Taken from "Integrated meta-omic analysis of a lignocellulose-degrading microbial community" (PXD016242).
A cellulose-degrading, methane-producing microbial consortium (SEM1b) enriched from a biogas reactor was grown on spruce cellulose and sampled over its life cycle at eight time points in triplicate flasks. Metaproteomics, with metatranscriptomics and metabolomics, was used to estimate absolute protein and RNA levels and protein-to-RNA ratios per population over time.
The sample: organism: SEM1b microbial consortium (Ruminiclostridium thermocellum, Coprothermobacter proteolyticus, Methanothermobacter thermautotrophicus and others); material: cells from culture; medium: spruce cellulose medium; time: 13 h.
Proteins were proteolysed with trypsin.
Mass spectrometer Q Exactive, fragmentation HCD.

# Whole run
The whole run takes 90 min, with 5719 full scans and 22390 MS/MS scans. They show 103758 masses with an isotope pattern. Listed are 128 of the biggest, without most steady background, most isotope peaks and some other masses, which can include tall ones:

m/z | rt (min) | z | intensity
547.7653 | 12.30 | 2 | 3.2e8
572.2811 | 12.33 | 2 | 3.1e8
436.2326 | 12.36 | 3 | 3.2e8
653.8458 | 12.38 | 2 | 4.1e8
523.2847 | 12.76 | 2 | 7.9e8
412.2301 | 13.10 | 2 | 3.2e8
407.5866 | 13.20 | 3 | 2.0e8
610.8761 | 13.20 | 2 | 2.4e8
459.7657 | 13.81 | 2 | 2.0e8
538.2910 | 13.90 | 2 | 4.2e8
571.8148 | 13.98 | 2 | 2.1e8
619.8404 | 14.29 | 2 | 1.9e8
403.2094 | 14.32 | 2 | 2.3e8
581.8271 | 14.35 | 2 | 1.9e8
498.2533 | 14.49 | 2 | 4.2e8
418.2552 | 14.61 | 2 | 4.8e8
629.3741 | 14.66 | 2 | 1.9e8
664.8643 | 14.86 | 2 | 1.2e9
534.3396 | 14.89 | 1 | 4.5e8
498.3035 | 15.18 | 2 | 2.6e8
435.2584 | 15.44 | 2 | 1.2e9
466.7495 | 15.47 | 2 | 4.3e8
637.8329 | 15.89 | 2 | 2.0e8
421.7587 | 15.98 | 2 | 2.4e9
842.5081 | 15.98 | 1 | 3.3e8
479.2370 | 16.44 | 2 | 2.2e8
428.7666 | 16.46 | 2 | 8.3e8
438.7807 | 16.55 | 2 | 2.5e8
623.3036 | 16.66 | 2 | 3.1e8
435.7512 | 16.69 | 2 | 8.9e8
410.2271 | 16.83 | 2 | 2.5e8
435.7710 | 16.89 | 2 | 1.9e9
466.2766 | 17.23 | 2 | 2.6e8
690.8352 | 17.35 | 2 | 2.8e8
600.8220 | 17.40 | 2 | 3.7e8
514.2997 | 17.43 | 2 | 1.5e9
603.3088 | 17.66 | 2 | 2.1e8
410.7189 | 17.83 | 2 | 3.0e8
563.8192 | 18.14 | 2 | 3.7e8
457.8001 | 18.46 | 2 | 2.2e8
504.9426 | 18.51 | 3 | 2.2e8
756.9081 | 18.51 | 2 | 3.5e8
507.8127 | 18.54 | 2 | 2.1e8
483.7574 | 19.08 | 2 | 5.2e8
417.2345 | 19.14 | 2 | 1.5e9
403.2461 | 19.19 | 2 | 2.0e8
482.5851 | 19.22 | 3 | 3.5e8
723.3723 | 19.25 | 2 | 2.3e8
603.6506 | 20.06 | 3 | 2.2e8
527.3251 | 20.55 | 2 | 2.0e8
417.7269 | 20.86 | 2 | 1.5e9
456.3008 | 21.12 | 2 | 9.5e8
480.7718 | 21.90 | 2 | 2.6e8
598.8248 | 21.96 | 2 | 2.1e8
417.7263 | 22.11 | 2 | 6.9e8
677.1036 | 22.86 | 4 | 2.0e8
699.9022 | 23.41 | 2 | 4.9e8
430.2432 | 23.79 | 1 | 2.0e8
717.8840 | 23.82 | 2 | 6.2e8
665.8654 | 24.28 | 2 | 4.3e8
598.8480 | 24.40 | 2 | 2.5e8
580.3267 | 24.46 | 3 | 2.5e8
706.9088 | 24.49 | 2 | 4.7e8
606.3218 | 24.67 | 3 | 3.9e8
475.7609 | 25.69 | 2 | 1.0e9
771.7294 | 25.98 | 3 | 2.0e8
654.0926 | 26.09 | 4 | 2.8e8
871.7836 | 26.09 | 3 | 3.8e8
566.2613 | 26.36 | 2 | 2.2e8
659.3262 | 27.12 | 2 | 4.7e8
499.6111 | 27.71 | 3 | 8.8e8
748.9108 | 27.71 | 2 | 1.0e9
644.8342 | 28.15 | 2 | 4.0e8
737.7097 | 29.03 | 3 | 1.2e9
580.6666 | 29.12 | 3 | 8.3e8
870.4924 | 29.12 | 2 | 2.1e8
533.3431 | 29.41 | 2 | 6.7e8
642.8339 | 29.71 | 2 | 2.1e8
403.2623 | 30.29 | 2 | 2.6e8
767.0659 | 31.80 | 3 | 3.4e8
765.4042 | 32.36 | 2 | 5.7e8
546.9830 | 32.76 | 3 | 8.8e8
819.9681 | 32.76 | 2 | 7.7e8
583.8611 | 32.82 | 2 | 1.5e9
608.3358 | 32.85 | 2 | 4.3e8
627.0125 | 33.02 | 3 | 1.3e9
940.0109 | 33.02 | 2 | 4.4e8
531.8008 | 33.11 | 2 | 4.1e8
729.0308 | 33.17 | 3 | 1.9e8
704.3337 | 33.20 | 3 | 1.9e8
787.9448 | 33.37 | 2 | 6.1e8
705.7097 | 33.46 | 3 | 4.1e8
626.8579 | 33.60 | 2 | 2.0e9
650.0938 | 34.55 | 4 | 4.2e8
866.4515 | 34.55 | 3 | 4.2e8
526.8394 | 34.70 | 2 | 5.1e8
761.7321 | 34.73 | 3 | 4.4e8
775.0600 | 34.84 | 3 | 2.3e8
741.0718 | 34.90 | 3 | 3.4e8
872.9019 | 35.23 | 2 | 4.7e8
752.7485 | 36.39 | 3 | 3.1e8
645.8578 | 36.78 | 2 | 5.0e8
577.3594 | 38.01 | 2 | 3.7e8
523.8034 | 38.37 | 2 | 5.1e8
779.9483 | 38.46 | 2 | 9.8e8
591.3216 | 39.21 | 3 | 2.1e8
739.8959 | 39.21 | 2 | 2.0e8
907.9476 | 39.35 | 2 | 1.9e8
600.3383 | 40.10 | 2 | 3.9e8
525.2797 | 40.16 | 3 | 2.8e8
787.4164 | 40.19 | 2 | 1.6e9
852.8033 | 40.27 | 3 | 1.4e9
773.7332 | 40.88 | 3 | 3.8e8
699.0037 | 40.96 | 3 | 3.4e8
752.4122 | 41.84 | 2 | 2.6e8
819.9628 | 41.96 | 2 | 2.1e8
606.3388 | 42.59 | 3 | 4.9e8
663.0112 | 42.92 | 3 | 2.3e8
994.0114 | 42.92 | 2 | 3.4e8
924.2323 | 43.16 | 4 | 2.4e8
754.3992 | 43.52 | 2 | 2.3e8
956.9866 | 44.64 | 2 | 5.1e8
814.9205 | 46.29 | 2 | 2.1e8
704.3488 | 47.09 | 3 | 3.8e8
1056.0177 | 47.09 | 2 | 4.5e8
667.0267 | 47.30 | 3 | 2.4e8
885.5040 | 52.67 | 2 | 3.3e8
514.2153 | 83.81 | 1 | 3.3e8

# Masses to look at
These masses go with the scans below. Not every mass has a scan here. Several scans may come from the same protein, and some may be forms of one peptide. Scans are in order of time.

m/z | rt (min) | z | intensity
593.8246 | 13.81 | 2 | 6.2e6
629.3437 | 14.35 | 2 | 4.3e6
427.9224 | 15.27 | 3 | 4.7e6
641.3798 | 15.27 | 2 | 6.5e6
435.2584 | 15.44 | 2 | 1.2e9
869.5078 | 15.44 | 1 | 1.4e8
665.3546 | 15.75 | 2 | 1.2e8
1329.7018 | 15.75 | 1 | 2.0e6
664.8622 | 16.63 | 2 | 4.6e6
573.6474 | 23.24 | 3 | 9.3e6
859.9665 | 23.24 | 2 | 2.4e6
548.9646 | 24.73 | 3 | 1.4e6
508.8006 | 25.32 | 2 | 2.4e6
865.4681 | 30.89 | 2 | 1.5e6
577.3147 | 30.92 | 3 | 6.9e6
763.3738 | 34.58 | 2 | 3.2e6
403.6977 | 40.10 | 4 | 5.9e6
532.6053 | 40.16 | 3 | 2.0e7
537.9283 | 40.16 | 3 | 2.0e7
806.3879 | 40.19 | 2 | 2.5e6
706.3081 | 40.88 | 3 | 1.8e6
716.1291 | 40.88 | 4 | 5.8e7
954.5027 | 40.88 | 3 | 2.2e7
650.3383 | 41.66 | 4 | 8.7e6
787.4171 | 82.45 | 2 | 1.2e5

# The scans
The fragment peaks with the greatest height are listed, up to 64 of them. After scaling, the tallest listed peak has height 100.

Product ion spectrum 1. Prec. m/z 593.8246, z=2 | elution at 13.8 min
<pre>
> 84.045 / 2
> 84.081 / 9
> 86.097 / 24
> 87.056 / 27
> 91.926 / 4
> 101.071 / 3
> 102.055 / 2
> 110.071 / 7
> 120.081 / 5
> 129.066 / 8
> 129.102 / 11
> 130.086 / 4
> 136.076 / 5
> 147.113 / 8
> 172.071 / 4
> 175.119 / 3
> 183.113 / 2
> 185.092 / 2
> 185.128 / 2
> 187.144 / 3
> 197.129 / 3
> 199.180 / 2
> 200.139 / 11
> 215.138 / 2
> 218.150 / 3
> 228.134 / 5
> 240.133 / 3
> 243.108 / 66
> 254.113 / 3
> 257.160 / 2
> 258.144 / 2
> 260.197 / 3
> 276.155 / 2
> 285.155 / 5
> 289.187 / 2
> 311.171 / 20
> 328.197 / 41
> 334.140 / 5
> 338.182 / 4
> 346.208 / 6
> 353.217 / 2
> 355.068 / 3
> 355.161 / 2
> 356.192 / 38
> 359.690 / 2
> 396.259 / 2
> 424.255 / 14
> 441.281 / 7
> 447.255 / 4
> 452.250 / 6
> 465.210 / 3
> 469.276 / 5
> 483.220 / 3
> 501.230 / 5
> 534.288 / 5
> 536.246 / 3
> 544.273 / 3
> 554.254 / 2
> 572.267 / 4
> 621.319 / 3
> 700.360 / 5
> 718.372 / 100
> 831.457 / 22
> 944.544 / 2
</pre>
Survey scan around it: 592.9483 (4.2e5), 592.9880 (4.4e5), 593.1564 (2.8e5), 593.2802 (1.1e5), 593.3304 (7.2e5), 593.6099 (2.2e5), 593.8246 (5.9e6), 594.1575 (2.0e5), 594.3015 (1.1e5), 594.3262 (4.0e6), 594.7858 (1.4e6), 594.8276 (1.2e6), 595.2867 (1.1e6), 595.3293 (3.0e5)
ID: AGNIIPSSTGAAK (high)
From: Glyceraldehyde-3-phosphate dehydrogenase (Cthe_0137, A3DBP9, Acetivibrio thermocellus)
Peak assignments: y1 147.11; y2 218.15; y3 289.19; y4 346.21; y5 447.26; y6 534.29; y7 621.32; y8 718.37; y8^2+ 359.69; y9 831.46; y10 944.54; b2 129.07; b3 243.11; b4 356.19; b5 469.28; y1-H2O 129.10; y1-NH3 130.09; y2-H2O 200.14; y4-H2O 328.20; y8-H2O 700.36; b4-H2O 338.18; b5-NH3 452.25; a2 101.07; a5 441.28; GN internal 172.07; PS internal 185.09; NI internal 228.13; GNI internal 285.16; PSSTGA internal 501.23; imm. K-NH3 84.08; imm. L/I 86.10; imm. N 87.06

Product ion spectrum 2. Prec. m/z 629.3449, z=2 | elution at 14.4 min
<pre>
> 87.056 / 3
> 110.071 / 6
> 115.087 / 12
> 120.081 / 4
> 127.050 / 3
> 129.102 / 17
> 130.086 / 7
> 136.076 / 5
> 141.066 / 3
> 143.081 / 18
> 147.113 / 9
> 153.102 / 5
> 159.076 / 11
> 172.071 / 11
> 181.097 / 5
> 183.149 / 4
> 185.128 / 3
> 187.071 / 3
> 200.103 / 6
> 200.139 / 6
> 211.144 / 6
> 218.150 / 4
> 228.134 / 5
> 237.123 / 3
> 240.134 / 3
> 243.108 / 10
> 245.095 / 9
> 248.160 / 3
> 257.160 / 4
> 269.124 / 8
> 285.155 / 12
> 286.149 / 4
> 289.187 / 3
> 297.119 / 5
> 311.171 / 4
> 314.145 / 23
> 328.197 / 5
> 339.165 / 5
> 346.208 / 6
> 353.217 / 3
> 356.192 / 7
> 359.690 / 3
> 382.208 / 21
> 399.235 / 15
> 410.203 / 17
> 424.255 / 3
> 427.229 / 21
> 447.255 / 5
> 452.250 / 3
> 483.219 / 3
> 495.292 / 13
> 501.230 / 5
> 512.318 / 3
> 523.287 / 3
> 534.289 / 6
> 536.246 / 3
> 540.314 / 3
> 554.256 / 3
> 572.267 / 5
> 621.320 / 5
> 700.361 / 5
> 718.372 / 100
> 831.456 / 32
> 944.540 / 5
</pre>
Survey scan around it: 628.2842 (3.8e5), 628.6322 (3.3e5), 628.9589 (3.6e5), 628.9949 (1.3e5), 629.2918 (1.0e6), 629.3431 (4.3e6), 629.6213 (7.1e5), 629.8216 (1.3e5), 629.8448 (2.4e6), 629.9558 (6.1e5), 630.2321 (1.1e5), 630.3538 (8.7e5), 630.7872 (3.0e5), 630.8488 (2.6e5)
Compared with scan 1, the neutral mass is about 71.04 Da heavier. Shared peaks include scan 1's y4, y5, y6, y7, y8, y8^2+, y9 and y10. Moved by the same mass: that scan's b2 to 200.10 (b3 here), b3 to 314.15 (b4 here), b4 to 427.23 (b5 here), b5 to 540.31 (b6 here).
ID: AAGNIIPSSTGAAK (high)
From: Glyceraldehyde-3-phosphate dehydrogenase (Cthe_0137, A3DBP9, Acetivibrio thermocellus)
Peak assignments: y1 147.11; y2 218.15; y3 289.19; y4 346.21; y5 447.26; y6 534.29; y7 621.32; y8 718.37; y8^2+ 359.69; y9 831.46; y10 944.54; b2 143.08; b3 200.10; b4 314.15; b5 427.23; b6 540.31; y1-H2O 129.10; y1-NH3 130.09; y2-H2O 200.14; y4-H2O 328.20; y8-H2O 700.36; b4-NH3 297.12; b5-NH3 410.20; b6-NH3 523.29; a2 115.09; a4 286.15; a5 399.24; a6 512.32; TG-H2O internal 141.07; TG internal 159.08; GN internal 172.07; IP-CO internal 183.15; IP internal 211.14; NI internal 228.13; AGN internal 243.11; GNI internal 285.16; AGNI internal 356.19; PSSTGA internal 501.23; imm. N 87.06

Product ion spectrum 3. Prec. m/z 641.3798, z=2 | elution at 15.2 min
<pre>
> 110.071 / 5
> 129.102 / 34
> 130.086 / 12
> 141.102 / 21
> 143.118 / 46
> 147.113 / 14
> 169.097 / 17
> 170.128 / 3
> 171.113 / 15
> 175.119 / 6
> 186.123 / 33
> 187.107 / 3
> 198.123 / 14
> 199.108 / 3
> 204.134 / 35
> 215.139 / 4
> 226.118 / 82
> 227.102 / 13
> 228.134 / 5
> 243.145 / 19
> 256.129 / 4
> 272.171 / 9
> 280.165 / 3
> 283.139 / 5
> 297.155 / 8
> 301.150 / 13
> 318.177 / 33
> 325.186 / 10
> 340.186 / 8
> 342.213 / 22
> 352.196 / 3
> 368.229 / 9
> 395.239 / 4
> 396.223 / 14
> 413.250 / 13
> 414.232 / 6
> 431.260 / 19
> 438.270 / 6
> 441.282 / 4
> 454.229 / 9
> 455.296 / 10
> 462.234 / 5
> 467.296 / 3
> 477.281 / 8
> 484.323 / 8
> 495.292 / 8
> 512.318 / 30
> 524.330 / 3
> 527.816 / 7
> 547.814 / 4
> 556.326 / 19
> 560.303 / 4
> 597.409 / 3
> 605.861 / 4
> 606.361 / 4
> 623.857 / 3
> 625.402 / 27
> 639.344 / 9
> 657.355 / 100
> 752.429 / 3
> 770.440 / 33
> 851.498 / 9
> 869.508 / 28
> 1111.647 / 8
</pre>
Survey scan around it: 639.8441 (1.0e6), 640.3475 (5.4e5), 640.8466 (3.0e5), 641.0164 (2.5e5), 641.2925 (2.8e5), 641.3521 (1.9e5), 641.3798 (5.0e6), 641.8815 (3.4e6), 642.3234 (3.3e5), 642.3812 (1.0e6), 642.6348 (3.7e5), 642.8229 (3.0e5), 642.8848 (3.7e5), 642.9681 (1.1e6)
ID: AVGK(cam)VIPELNGK (fairly high)
From: Glyceraldehyde-3-phosphate dehydrogenase (Cthe_0137, A3DBP9, Acetivibrio thermocellus)
Peak assignments: y1 147.11; y2 204.13; y3 318.18; y4 431.26; y5 560.30; y6 657.36; y7 770.44; y8 869.51; y9^2+ 527.82; y10 1111.65; y10^2+ 556.33; y11^2+ 605.86; b2 171.11; b3 228.13; b4 413.25; b5 512.32; b6 625.40; b8 851.50; y1-H2O 129.10; y1-NH3 130.09; y2-H2O 186.12; y2-NH3 187.11; y3-NH3 301.15; y4-NH3 414.23; y6-H2O 639.34; y7-H2O 752.43; y10-NH3^2+ 547.81; b4-H2O 395.24; b4-NH3 396.22; b5-NH3 495.29; a2 143.12; a5 484.32; a6 597.41; PE-CO internal 199.11; PE internal 227.10; GK(cam) internal 243.15; IPE internal 340.19; VGK(cam) internal 342.21; VGK(cam)V internal 441.28; PELN internal 454.23; GK(cam)VI internal 455.30; y11^2+ isotope 606.36

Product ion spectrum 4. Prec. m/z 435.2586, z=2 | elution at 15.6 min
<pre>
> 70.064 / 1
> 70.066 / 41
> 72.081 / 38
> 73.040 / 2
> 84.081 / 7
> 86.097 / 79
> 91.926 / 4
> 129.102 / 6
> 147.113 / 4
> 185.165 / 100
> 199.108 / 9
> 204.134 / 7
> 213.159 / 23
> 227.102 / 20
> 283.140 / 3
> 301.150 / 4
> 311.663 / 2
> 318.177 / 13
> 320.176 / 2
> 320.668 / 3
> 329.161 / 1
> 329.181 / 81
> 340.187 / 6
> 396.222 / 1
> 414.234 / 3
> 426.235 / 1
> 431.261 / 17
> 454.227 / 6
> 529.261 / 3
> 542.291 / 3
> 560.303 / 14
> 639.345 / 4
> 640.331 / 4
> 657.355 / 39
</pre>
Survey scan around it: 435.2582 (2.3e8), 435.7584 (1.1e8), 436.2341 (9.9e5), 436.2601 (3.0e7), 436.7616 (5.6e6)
Compared with scan 3, this peptide measures about 412.24 Da lighter. Shared peaks include scan 3's y1, y2, y3, y4, y5 and y6. Moved by the same mass: that scan's b6 to 213.16 (b2 here).
ID: VIPELNGK (high)
From: Glyceraldehyde-3-phosphate dehydrogenase (Cthe_0137, A3DBP9, Acetivibrio thermocellus)
Peak assignments: y1 147.11; y2 204.13; y3 318.18; y4 431.26; y5 560.30; y6 657.36; y6^2+ 329.18; b2 213.16; y1-H2O 129.10; y3-NH3 301.15; y4-NH3 414.23; y5-H2O 542.29; y6-H2O 639.35; y6-NH3 640.33; y6-H2O^2+ 320.18; y6-NH3^2+ 320.67; a2 185.17; PE-CO internal 199.11; PE internal 227.10; IPE internal 340.19; PELN internal 454.23; imm. P 70.07; imm. V 72.08; imm. K-NH3 84.08; imm. L/I 86.10

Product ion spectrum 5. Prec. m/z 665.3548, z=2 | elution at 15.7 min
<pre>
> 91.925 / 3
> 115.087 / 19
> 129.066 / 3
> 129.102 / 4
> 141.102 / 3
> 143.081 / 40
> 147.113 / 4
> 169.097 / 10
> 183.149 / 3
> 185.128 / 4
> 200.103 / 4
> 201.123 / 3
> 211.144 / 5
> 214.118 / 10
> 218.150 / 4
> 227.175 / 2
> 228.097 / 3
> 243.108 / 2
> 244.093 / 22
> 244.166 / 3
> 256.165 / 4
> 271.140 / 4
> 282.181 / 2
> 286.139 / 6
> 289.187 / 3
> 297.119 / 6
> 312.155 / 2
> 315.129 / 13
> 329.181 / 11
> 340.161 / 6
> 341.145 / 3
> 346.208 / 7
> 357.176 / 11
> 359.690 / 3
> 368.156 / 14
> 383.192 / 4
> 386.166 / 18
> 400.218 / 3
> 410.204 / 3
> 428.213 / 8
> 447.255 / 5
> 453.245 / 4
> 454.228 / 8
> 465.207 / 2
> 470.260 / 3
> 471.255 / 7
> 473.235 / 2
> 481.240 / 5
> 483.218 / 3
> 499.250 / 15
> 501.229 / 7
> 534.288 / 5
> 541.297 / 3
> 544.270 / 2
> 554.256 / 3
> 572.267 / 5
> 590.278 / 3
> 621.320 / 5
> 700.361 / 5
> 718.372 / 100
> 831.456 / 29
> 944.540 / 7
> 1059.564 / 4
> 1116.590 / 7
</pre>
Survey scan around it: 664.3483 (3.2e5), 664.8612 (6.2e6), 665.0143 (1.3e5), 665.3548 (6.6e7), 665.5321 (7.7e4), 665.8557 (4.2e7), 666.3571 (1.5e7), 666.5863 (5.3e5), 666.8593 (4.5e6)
Relative to scan 2, this peptide measures about 72.02 Da heavier. Recurring here: that scan's y4, y5, y6, y7, y8, y8^2+, y9 and y10. Shifted by that mass: that scan's b4 to 386.17 (b5 here), b5 to 499.25 (b6 here).
ID: AAAGN(deam)IIPSSTGAAK (high)
From: Glyceraldehyde-3-phosphate dehydrogenase (Cthe_0137, A3DBP9, Acetivibrio thermocellus)
Peak assignments: y1 147.11; y2 218.15; y3 289.19; y4 346.21; y5 447.26; y6 534.29; y7 621.32; y8 718.37; y8^2+ 359.69; y9 831.46; y10 944.54; y11 1059.56; y12 1116.59; b2 143.08; b3 214.12; b4 271.14; b5 386.17; b6 499.25; y1-H2O 129.10; y2-NH3 201.12; y4-NH3 329.18; y8-H2O 700.36; b5-H2O 368.16; b6-H2O 481.24; a2 115.09; a6 471.26; AG internal 129.07; IP-CO internal 183.15; AAG internal 200.10; IP internal 211.14; II internal 227.18; AGN(deam) internal 244.09; GN(deam)I internal 286.14; AAGN(deam) internal 315.13; AGN(deam)I internal 357.18; PSSTGA internal 501.23

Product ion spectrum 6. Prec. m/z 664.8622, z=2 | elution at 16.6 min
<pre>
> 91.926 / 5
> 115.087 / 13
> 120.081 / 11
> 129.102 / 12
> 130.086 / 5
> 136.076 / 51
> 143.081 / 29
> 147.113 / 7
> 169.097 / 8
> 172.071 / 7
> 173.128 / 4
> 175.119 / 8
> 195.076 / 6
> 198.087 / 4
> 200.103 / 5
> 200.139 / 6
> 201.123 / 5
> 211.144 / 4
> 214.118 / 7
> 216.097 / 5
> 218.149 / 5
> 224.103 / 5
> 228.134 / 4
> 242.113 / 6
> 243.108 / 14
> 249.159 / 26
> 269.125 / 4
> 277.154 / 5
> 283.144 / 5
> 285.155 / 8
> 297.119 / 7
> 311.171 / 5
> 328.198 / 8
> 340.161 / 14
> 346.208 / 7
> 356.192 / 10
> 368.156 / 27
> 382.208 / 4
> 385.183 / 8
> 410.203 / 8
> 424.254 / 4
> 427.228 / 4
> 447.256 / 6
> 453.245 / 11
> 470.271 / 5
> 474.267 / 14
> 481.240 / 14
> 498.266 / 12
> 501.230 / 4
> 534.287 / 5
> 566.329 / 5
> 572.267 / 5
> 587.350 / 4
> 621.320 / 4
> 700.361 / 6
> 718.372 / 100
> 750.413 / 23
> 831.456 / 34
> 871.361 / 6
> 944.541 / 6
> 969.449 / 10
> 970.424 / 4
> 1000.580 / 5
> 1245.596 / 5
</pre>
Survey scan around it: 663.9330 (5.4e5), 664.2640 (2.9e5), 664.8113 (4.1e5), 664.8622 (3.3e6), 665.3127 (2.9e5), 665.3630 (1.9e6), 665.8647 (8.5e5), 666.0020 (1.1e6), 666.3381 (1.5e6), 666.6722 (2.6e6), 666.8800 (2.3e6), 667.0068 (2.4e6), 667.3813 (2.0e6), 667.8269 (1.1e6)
Against scan 5, the neutral mass is about 0.99 Da lighter. Shared peaks include that scan's y2, y4, y5, y6, y7, y8, y9 and y10. Moved by the same mass: scan 5's b5 to 385.18, b6 to 498.27.
ID: AAAGNIIPSSTGAAK (high)
From: Glyceraldehyde-3-phosphate dehydrogenase (Cthe_0137, A3DBP9, Acetivibrio thermocellus)
Peak assignments: y1 147.11; y2 218.15; y4 346.21; y5 447.26; y6 534.29; y7 621.32; y8 718.37; y9 831.46; y10 944.54; b2 143.08; b3 214.12; b5 385.18; b6 498.27; y1-H2O 129.10; y1-NH3 130.09; y2-H2O 200.14; y2-NH3 201.12; y4-H2O 328.20; y8-H2O 700.36; b5-NH3 368.16; b6-NH3 481.24; a2 115.09; a6 470.27; GN internal 172.07; AAG internal 200.10; IP internal 211.14; NI internal 228.13; AGN internal 243.11; GNI internal 285.16; AGNI internal 356.19; PSSTGA internal 501.23

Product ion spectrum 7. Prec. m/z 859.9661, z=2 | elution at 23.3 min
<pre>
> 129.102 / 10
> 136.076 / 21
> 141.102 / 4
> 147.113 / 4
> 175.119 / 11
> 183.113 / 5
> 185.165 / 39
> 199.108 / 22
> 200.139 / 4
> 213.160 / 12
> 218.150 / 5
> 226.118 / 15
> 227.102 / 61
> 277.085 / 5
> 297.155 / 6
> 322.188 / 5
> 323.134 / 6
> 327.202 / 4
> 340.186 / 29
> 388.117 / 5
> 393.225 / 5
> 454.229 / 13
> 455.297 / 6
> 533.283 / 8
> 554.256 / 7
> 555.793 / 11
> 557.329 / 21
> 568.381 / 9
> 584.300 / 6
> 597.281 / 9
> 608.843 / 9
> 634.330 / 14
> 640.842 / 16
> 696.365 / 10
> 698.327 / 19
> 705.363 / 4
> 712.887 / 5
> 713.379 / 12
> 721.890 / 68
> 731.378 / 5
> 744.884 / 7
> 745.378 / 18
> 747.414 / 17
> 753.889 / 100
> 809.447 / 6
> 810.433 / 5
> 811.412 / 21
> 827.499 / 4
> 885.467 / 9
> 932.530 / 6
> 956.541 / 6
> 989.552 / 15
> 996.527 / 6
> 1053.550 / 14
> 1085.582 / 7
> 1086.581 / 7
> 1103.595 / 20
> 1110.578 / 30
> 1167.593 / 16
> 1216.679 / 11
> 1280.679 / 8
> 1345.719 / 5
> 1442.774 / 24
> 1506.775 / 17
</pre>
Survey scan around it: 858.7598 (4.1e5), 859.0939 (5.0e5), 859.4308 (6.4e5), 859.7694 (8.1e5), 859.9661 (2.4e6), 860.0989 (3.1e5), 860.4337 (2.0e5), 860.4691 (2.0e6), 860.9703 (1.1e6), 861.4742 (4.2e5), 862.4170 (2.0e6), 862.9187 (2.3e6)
Relative to scan 4, the neutral mass is about 849.41 Da heavier. The peaks in common include scan 4's b2. Moved by the same mass: scan 4's y1 to 996.53 (y8 here), y2 to 1053.55 (y9 here), y3 to 1167.59 (y10 here), y4 to 1280.68 (y11 here), y6 to 1506.78 (y13 here).
ID: VIPELNGK(cam)LTGM(ox)AFR (fairly high)
From: Glyceraldehyde-3-phosphate dehydrogenase (Cthe_0137, A3DBP9, Acetivibrio thermocellus)
Peak assignments: y1 175.12; y2 322.19; y3 393.23; y5 597.28; y6 698.33; y7 811.41; y8 996.53; y9 1053.55; y10 1167.59; y10^2+ 584.30; y11 1280.68; y11^2+ 640.84; y12^2+ 705.36; y13 1506.78; y13^2+ 753.89; y14^2+ 810.43; b2 213.16; y5-CH4SO 533.28; y6-CH4SO 634.33; y7-CH4SO 747.41; y8-CH4SO 932.53; y9-CH4SO 989.55; y10-CH4SO 1103.60; y11-CH4SO 1216.68; y11-CH4SO^2+ 608.84; y12-CH4SO 1345.72; y13-CH4SO 1442.77; y13-CH4SO^2+ 721.89; y13-H2O^2+ 744.88; y13-NH3^2+ 745.38; a2 185.17; IPE internal 340.19; PELN internal 454.23; PELNGK(cam) internal 696.37

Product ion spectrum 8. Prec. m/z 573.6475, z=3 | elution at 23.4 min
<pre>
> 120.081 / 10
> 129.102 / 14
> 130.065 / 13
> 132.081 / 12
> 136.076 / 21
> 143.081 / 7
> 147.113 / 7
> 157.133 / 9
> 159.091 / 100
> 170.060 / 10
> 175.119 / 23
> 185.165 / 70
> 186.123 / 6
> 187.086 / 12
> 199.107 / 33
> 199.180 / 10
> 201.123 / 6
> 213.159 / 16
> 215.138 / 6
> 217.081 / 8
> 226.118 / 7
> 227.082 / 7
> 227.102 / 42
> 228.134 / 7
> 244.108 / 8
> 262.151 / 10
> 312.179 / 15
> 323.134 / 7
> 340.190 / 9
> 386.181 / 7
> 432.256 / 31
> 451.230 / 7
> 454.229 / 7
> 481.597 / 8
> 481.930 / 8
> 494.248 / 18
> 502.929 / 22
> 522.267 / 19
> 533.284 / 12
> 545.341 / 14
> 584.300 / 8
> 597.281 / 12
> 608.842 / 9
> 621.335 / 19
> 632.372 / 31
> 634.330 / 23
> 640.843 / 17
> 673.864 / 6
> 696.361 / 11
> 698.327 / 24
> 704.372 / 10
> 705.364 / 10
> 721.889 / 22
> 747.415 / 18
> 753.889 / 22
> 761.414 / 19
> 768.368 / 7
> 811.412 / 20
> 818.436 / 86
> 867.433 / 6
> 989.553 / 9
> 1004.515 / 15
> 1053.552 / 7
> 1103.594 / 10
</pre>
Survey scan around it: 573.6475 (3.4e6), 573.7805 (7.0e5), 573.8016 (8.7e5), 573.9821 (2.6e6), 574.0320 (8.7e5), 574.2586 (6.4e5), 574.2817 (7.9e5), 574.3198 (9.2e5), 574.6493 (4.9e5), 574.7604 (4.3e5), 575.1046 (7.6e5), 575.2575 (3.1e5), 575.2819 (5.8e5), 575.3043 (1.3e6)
Same neutral mass as scan 7, in a different charge state and at about the same time. Shared peaks include that scan's y5, y6, y7, y9, y10^2+, y11^2+, y12^2+ and y13^2+.
ID: VIPELNGK(cam)LTGM(ox)AFR (medium)
From: Glyceraldehyde-3-phosphate dehydrogenase (Cthe_0137, A3DBP9, Acetivibrio thermocellus), if the peptide is right
Peak assignments: y1 175.12; y5 597.28; y6 698.33; y7 811.41; y9 1053.55; y10^2+ 584.30; y11^2+ 640.84; y12^2+ 705.36; y13^2+ 753.89; y13^3+ 502.93; b2 213.16; y5-CH4SO 533.28; y6-CH4SO 634.33; y7-CH4SO 747.42; y9-CH4SO 989.55; y10-CH4SO 1103.59; y11-CH4SO^2+ 608.84; y12-H2O^2+ 696.36; y13-CH4SO^2+ 721.89; a2 185.17; PELN internal 454.23; imm. F 120.08

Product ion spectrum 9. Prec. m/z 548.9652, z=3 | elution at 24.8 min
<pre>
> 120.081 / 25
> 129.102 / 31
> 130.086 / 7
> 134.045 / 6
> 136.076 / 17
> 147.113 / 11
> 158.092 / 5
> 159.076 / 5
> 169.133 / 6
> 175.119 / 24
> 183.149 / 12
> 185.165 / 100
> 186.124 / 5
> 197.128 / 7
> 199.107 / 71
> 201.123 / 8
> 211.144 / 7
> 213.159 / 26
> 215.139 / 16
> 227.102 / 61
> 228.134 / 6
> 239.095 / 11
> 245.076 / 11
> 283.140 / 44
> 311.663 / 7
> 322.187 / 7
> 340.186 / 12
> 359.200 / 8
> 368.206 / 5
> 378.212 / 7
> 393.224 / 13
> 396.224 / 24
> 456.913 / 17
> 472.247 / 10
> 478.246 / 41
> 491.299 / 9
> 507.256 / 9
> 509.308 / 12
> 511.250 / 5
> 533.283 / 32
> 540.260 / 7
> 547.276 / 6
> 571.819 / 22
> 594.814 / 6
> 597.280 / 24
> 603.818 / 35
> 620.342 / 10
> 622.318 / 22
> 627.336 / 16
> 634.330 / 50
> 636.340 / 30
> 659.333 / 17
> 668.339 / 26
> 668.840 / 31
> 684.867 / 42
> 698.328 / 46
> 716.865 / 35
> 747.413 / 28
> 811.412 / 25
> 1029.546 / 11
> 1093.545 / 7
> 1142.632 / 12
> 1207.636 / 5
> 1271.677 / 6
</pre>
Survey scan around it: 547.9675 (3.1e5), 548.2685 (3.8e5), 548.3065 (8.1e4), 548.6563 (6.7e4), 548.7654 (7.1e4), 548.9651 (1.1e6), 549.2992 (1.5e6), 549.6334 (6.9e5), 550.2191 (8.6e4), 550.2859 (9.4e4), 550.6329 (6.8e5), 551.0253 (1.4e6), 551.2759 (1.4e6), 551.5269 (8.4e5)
Relative to scan 7, the neutral mass is about 74.04 Da lighter. Shared peaks include scan 7's b2, y1, y2, y3, y5, y6 and y7. Moved by the same mass, divided by the ion's charge: scan 7's y10 to 1093.55, y10^2+ to 547.28, y11^2+ to 603.82, y12^2+ to 668.34, y13^2+ to 716.87.
ID: VIPELN(-nh3)GKLTGM(ox)AFR (medium)
From: Glyceraldehyde-3-phosphate dehydrogenase (Cthe_0137, A3DBP9, Acetivibrio thermocellus), if the peptide is right
Peak assignments: y1 175.12; y2 322.19; y3 393.22; y4 540.26; y5 597.28; y6 698.33; y7 811.41; y10 1093.55; y10^2+ 547.28; y11^2+ 603.82; y12^2+ 668.34; y13^2+ 716.87; y13^3+ 478.25; b2 213.16; y1-NH3 158.09; y5-CH4SO 533.28; y6-CH4SO 634.33; y7-CH4SO 747.41; y10-CH4SO 1029.55; y11-CH4SO 1142.63; y11-CH4SO^2+ 571.82; y11-H2O^2+ 594.81; y12-CH4SO 1271.68; y12-CH4SO^2+ 636.34; y12-H2O^2+ 659.33; y13-CH4SO^2+ 684.87; a2 185.17; N(-nh3)GK internal 283.14; IPE internal 340.19; LN(-nh3)GK internal 396.22; PELN(-nh3)GK internal 622.32; imm. F 120.08; y12^2+ isotope 668.84

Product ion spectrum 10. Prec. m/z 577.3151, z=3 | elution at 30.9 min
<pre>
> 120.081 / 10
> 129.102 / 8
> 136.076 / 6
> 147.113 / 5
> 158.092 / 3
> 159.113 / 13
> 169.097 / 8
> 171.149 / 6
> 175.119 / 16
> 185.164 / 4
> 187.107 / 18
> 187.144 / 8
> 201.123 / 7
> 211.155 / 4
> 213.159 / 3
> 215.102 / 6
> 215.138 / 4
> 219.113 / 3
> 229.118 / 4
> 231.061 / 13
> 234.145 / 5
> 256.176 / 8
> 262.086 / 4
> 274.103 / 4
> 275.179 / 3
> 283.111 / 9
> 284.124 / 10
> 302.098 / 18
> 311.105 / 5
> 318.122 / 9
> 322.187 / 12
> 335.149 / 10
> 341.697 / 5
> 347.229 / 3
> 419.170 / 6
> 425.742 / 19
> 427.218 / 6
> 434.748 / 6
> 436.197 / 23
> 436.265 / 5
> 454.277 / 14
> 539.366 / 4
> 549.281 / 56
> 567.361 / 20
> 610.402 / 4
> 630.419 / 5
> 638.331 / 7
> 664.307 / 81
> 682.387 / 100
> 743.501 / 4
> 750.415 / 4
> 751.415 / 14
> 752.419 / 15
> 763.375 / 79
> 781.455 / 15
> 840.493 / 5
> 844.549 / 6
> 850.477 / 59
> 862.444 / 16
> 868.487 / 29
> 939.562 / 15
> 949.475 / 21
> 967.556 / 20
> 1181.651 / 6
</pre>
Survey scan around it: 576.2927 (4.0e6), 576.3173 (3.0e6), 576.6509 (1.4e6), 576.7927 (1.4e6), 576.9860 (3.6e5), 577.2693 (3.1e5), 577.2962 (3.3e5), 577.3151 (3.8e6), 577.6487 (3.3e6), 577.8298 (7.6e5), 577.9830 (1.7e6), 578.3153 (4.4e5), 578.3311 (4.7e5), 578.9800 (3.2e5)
ID: RVPTLDVSVVDLTC(cam)R (high)
From: Glyceraldehyde-3-phosphate dehydrogenase (Cthe_0137, A3DBP9, Acetivibrio thermocellus)
Peak assignments: y1 175.12; y2 335.15; y3 436.20; y4 549.28; y5 664.31; y6 763.38; y7 862.44; y8 949.48; b2 256.18; b4 454.28; b5 567.36; b6 682.39; b6^2+ 341.70; b7 781.46; b8 868.49; b8^2+ 434.75; b9 967.56; b11 1181.65; y1-NH3 158.09; y2-NH3 318.12; y3-NH3 419.17; b2-NH3^2+ 120.08; b4-H2O 436.27; b5-H2O^2+ 275.18; b8-H2O 850.48; b8-H2O^2+ 425.74; a5 539.37; a8 840.49; a9 939.56; VS-CO internal 159.11; VS-H2O internal 169.10; VS internal 187.11; TL-CO internal 187.14; LD-CO internal 201.12; DV internal 215.10; TL internal 215.14; LD internal 229.12; TC(cam) internal 262.09; PTLD internal 427.22

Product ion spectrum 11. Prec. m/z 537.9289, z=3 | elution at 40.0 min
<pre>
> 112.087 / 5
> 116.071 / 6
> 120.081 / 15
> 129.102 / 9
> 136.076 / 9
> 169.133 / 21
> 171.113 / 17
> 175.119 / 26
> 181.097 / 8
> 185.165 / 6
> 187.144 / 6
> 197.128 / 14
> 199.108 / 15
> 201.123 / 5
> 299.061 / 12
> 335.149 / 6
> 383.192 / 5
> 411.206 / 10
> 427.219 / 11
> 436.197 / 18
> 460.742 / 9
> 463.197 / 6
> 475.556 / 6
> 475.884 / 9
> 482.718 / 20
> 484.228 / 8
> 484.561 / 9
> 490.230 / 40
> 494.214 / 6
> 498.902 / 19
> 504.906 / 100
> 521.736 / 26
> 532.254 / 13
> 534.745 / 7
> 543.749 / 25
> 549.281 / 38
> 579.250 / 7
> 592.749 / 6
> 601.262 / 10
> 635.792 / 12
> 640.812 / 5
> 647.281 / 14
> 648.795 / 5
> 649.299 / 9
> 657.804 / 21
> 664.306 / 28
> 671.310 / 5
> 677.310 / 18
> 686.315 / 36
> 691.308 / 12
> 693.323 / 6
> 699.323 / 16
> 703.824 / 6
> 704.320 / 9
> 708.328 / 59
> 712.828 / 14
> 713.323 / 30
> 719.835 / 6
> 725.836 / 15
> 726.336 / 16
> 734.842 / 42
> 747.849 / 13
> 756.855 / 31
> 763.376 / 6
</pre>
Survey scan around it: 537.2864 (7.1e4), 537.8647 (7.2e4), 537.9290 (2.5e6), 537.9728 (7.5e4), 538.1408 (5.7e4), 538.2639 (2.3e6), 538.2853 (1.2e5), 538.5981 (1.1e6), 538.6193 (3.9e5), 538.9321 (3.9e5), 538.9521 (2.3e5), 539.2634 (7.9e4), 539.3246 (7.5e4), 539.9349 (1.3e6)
ID: unassigned

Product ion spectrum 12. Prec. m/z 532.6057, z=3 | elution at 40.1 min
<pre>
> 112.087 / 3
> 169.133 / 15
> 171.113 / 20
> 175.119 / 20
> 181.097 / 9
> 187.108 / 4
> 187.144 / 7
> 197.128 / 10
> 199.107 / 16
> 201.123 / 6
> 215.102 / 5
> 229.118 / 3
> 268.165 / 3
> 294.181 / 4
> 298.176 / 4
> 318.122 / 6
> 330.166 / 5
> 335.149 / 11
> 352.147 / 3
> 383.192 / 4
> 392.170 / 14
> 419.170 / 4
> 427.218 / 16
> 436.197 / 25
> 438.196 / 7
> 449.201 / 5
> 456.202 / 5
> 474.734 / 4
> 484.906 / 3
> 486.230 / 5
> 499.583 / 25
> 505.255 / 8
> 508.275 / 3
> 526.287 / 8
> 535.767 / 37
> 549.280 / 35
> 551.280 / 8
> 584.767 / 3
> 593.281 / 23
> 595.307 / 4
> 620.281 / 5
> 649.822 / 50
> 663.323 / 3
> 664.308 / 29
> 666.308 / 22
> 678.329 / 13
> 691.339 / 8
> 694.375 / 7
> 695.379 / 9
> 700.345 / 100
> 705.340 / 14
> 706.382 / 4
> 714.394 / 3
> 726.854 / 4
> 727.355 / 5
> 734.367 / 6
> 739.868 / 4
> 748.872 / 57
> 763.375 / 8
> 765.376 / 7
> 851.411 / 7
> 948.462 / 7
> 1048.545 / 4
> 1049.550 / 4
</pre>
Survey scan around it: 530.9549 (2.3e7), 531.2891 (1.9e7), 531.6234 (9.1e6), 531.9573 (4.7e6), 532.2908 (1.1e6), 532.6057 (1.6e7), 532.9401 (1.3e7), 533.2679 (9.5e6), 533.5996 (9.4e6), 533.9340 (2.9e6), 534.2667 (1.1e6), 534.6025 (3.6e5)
ID: unknown

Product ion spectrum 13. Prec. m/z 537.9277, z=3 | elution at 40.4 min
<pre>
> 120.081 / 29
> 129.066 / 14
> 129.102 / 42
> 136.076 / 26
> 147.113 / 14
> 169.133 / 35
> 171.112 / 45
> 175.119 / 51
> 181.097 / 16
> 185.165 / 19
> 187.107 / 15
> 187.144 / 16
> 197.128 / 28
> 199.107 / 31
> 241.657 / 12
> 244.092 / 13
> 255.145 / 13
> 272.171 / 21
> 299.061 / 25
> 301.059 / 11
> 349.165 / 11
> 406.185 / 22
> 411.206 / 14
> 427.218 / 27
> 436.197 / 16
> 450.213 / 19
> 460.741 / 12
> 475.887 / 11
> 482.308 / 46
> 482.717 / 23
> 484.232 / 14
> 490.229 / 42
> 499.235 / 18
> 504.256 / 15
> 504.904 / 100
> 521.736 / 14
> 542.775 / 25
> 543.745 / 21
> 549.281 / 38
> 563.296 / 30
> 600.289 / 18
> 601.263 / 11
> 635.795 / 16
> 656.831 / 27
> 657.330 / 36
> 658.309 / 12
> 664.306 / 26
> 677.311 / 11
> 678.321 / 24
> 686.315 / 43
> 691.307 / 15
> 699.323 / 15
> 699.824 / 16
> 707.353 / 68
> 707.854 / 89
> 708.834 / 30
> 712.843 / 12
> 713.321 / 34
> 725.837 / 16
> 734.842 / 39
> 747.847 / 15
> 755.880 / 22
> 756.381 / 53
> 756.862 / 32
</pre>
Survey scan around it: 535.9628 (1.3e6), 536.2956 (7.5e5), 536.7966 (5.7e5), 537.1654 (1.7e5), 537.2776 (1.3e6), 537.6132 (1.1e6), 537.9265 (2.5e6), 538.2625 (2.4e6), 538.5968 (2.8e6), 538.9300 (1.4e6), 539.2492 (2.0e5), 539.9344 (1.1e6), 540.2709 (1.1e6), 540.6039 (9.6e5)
Compared with scan 10, this peptide measures about 118.16 Da lighter. Recurring here: that scan's y1, y3, y4 and y5.
ID: VPTLDVSVVDLTC(cam)R with a calcium ion in place of two protons (+37.947 Da); the site is not settled (fairly high)
From: Glyceraldehyde-3-phosphate dehydrogenase (Cthe_0137, A3DBP9, Acetivibrio thermocellus)
Peak assignments: y1 175.12; y3 436.20; y4 549.28; y5 664.31; y10^2+ 601.26; y13^2+ 756.86; y13^3+ 504.90; b2 197.13; y12-H2O^2+ 699.32; y13-H2O^2+ 747.85; a2 169.13; y12-H2O^2+ isotope 699.82

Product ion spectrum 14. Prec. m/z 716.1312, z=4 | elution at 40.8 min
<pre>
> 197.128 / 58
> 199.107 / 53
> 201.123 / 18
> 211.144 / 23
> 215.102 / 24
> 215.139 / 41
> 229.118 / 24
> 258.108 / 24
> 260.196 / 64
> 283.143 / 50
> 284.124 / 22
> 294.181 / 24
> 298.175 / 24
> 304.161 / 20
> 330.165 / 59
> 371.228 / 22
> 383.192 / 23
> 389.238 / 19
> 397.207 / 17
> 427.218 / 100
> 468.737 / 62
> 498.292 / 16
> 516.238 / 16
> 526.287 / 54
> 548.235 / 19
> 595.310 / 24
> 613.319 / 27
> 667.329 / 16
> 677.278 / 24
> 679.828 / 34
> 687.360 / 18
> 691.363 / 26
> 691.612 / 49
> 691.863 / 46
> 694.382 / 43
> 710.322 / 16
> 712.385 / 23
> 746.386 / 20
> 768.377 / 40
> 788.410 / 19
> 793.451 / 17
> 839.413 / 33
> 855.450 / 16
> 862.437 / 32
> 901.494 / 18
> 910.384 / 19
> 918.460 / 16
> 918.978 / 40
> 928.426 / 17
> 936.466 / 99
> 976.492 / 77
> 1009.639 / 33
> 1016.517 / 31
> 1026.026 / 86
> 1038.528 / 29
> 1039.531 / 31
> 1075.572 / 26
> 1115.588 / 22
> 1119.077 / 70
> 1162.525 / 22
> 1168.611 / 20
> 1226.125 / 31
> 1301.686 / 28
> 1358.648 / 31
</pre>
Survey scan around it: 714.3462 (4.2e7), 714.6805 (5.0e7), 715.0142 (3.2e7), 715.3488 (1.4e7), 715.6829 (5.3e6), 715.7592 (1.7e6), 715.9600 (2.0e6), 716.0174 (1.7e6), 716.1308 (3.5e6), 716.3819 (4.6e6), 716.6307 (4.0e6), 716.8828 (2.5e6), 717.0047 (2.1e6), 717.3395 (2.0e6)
ID: VPTLDVSVVDLTC(cam)RLEKPATYDEIK (high)
From: Glyceraldehyde-3-phosphate dehydrogenase (Cthe_0137, A3DBP9, Acetivibrio thermocellus)
Peak assignments: y2 260.20; y3 389.24; y5 667.33; y6 768.38; y7 839.41; y8 936.47; y8^2+ 468.74; y14^2+ 862.44; y15^2+ 918.98; y16^2+ 976.49; y17^2+ 1026.03; y19^2+ 1119.08; y19^3+ 746.39; y20^2+ 1168.61; y21^2+ 1226.13; y22^3+ 855.45; y24^4+ 691.36; b2 197.13; b3 298.18; b5 526.29; b7 712.39; y3-H2O 371.23; y8-H2O 918.46; b7-H2O 694.38; b8-H2O 793.45; a5 498.29; PT internal 199.11; LD-CO internal 201.12; DV internal 215.10; TL internal 215.14; LD internal 229.12; TLD internal 330.17; PTLD internal 427.22; PATYD internal 548.24; PTLDVS internal 613.32; PATYDE internal 677.28; y24^4+ isotope 691.61; y24^4+ 2nd isotope 691.86

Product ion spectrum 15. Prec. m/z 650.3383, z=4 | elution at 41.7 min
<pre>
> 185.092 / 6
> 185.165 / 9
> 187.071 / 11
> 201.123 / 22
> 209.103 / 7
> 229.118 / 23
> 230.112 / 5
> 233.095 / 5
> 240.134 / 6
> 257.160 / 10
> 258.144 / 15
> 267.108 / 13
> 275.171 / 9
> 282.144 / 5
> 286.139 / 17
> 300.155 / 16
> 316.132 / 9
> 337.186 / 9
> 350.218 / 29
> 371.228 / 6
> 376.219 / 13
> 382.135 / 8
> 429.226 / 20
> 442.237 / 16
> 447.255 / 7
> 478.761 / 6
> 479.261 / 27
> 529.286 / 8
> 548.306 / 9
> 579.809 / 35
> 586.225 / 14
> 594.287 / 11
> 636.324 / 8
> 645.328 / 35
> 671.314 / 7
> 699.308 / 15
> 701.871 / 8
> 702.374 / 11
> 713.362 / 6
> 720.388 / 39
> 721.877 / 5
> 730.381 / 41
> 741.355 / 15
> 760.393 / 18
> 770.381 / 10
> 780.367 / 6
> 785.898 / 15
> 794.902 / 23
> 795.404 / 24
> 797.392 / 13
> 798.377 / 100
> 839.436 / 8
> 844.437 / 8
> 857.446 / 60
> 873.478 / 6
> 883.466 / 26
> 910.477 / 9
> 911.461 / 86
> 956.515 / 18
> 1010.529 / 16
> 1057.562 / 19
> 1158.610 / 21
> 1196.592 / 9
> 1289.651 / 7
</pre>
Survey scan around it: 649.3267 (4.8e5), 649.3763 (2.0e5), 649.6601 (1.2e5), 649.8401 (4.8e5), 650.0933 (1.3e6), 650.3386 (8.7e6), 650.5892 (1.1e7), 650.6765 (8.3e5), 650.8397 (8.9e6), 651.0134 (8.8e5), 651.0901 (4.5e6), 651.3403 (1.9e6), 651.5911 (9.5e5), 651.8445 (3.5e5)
ID: VIHEN(deam)FGIVEGLMTTVHATTATQK (high)
From: Glyceraldehyde-3-phosphate dehydrogenase (Cthe_0137, A3DBP9, Acetivibrio thermocellus)
Peak assignments: y2 275.17; y3 376.22; y4 447.26; y5 548.31; y7 720.39; y8 857.45; y8^2+ 429.23; y9 956.52; y9^2+ 478.76; y10 1057.56; y10^2+ 529.29; y11 1158.61; y11^2+ 579.81; y12 1289.65; y12^2+ 645.33; y13^2+ 701.87; y14^2+ 730.38; y15^2+ 794.90; y16^2+ 844.44; b3 350.22; b4 479.26; b4^2+ 240.13; b5 594.29; b6 741.36; b7 798.38; b8 911.46; b9 1010.53; b11 1196.59; y2-H2O 257.16; y2-NH3 258.14; y7-H2O 702.37; y8-H2O 839.44; y12-H2O^2+ 636.32; y15-H2O^2+ 785.90; b7-H2O 780.37; a2 185.17; a6 713.36; a7 770.38; a8 883.47; EG internal 187.07; TV internal 201.12; HA internal 209.10; VE internal 229.12; TQ internal 230.11; MT internal 233.10; HE internal 267.11; EGL-H2O internal 282.14; VEG internal 286.14; EGL internal 300.16; HEN(deam) internal 382.14; y15^2+ isotope 795.40

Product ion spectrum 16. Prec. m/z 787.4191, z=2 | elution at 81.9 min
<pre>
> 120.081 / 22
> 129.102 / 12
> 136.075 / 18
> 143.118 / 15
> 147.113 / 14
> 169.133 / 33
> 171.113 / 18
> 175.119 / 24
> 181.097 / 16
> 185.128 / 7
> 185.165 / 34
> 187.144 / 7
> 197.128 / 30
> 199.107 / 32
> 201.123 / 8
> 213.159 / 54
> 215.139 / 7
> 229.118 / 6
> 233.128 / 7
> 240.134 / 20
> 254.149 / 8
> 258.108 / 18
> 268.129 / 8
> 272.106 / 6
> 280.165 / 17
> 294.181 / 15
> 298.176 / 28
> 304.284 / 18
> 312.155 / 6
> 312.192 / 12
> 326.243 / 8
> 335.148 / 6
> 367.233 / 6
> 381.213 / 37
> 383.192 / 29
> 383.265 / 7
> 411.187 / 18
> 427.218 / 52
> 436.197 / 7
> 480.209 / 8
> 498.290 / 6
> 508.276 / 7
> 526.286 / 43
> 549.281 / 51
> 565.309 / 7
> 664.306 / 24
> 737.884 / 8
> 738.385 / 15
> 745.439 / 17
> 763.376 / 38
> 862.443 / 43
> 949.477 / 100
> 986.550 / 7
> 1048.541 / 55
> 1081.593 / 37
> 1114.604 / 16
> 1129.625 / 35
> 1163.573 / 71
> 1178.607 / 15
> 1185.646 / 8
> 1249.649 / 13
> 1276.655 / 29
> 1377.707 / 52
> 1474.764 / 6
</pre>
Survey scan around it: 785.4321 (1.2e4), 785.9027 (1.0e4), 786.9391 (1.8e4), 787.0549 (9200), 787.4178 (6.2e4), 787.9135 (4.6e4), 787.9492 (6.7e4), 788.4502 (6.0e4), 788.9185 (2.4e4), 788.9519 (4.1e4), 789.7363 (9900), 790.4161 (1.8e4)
Relative to scan 13, the neutral mass is about 37.94 Da lighter. The peaks in common include that scan's b2, y1, y3, y4 and y5. Shifted by that mass, divided by the ion's charge: scan 13's y13^2+ to 737.88.
ID: VPTLDVSVVDLTC(cam)R (high)
From: Glyceraldehyde-3-phosphate dehydrogenase (Cthe_0137, A3DBP9, Acetivibrio thermocellus)
Peak assignments: y1 175.12; y2 335.15; y3 436.20; y4 549.28; y5 664.31; y6 763.38; y7 862.44; y8 949.48; y9 1048.54; y10 1163.57; y11 1276.66; y12 1377.71; y13 1474.76; y13^2+ 737.88; b2 197.13; b3 298.18; b5 526.29; b3-H2O 280.17; b5-H2O 508.28; a2 169.13; a5 498.29; PT-CO internal 171.11; PT-H2O internal 181.10; TL-CO internal 187.14; PT internal 199.11; LD-CO internal 201.12; TL internal 215.14; LD internal 229.12; PTL-H2O internal 294.18; PTL internal 312.19; PTLD internal 427.22

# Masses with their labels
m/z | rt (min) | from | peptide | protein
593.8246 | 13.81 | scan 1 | AGNIIPSSTGAAK | Glyceraldehyde-3-phosphate dehydrogenase (A3DBP9)
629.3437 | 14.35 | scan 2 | AAGNIIPSSTGAAK | Glyceraldehyde-3-phosphate dehydrogenase (A3DBP9)
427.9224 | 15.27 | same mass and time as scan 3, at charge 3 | AVGK(cam)VIPELNGK | Glyceraldehyde-3-phosphate dehydrogenase (A3DBP9)
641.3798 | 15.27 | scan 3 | AVGK(cam)VIPELNGK | Glyceraldehyde-3-phosphate dehydrogenase (A3DBP9)
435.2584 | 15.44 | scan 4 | VIPELNGK | Glyceraldehyde-3-phosphate dehydrogenase (A3DBP9)
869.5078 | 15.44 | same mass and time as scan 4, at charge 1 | VIPELNGK | Glyceraldehyde-3-phosphate dehydrogenase (A3DBP9)
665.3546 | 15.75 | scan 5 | AAAGN(deam)IIPSSTGAAK | Glyceraldehyde-3-phosphate dehydrogenase (A3DBP9)
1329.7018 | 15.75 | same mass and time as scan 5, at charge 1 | AAAGN(deam)IIPSSTGAAK | Glyceraldehyde-3-phosphate dehydrogenase (A3DBP9)
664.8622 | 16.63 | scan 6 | AAAGNIIPSSTGAAK | Glyceraldehyde-3-phosphate dehydrogenase (A3DBP9)
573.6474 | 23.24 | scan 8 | VIPELNGK(cam)LTGM(ox)AFR (uncertain) | Glyceraldehyde-3-phosphate dehydrogenase (A3DBP9), if the peptide is right
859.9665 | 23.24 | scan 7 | VIPELNGK(cam)LTGM(ox)AFR | Glyceraldehyde-3-phosphate dehydrogenase (A3DBP9)
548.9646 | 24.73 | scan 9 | VIPELN(-nh3)GKLTGM(ox)AFR (uncertain) | Glyceraldehyde-3-phosphate dehydrogenase (A3DBP9), if the peptide is right
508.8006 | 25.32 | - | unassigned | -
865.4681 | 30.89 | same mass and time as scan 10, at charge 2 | RVPTLDVSVVDLTC(cam)R | Glyceraldehyde-3-phosphate dehydrogenase (A3DBP9)
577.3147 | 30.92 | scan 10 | RVPTLDVSVVDLTC(cam)R | Glyceraldehyde-3-phosphate dehydrogenase (A3DBP9)
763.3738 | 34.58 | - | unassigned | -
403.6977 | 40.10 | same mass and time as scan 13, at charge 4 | VPTLDVSVVDLTC(cam)R with a calcium ion in place of two protons (+37.947 Da); the site is not settled | Glyceraldehyde-3-phosphate dehydrogenase (A3DBP9)
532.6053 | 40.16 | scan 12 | unassigned | -
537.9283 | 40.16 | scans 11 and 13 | VPTLDVSVVDLTC(cam)R with a calcium ion in place of two protons (+37.947 Da) (unlocalised) | Glyceraldehyde-3-phosphate dehydrogenase (A3DBP9)
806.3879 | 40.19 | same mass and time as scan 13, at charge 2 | VPTLDVSVVDLTC(cam)R with a calcium ion in place of two protons (+37.947 Da); the site is not settled | Glyceraldehyde-3-phosphate dehydrogenase (A3DBP9)
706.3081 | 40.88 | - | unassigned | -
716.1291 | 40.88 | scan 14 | VPTLDVSVVDLTC(cam)RLEKPATYDEIK | Glyceraldehyde-3-phosphate dehydrogenase (A3DBP9)
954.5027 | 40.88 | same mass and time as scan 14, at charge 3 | VPTLDVSVVDLTC(cam)RLEKPATYDEIK | Glyceraldehyde-3-phosphate dehydrogenase (A3DBP9)
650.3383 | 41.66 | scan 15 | VIHEN(deam)FGIVEGLMTTVHATTATQK | Glyceraldehyde-3-phosphate dehydrogenase (A3DBP9)
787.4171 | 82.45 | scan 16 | VPTLDVSVVDLTC(cam)R | Glyceraldehyde-3-phosphate dehydrogenase (A3DBP9)

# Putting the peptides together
- Scans 1, 2, 3, 4, 5, 6, 7, 10, 13, 14, 15 and 16: 10 peptides of Glyceraldehyde-3-phosphate dehydrogenase (Cthe_0137, A3DBP9, Acetivibrio thermocellus). These scans cover residues 162-185 and 200-258 of its 336 residues. Scans 8 and 9 may belong here too.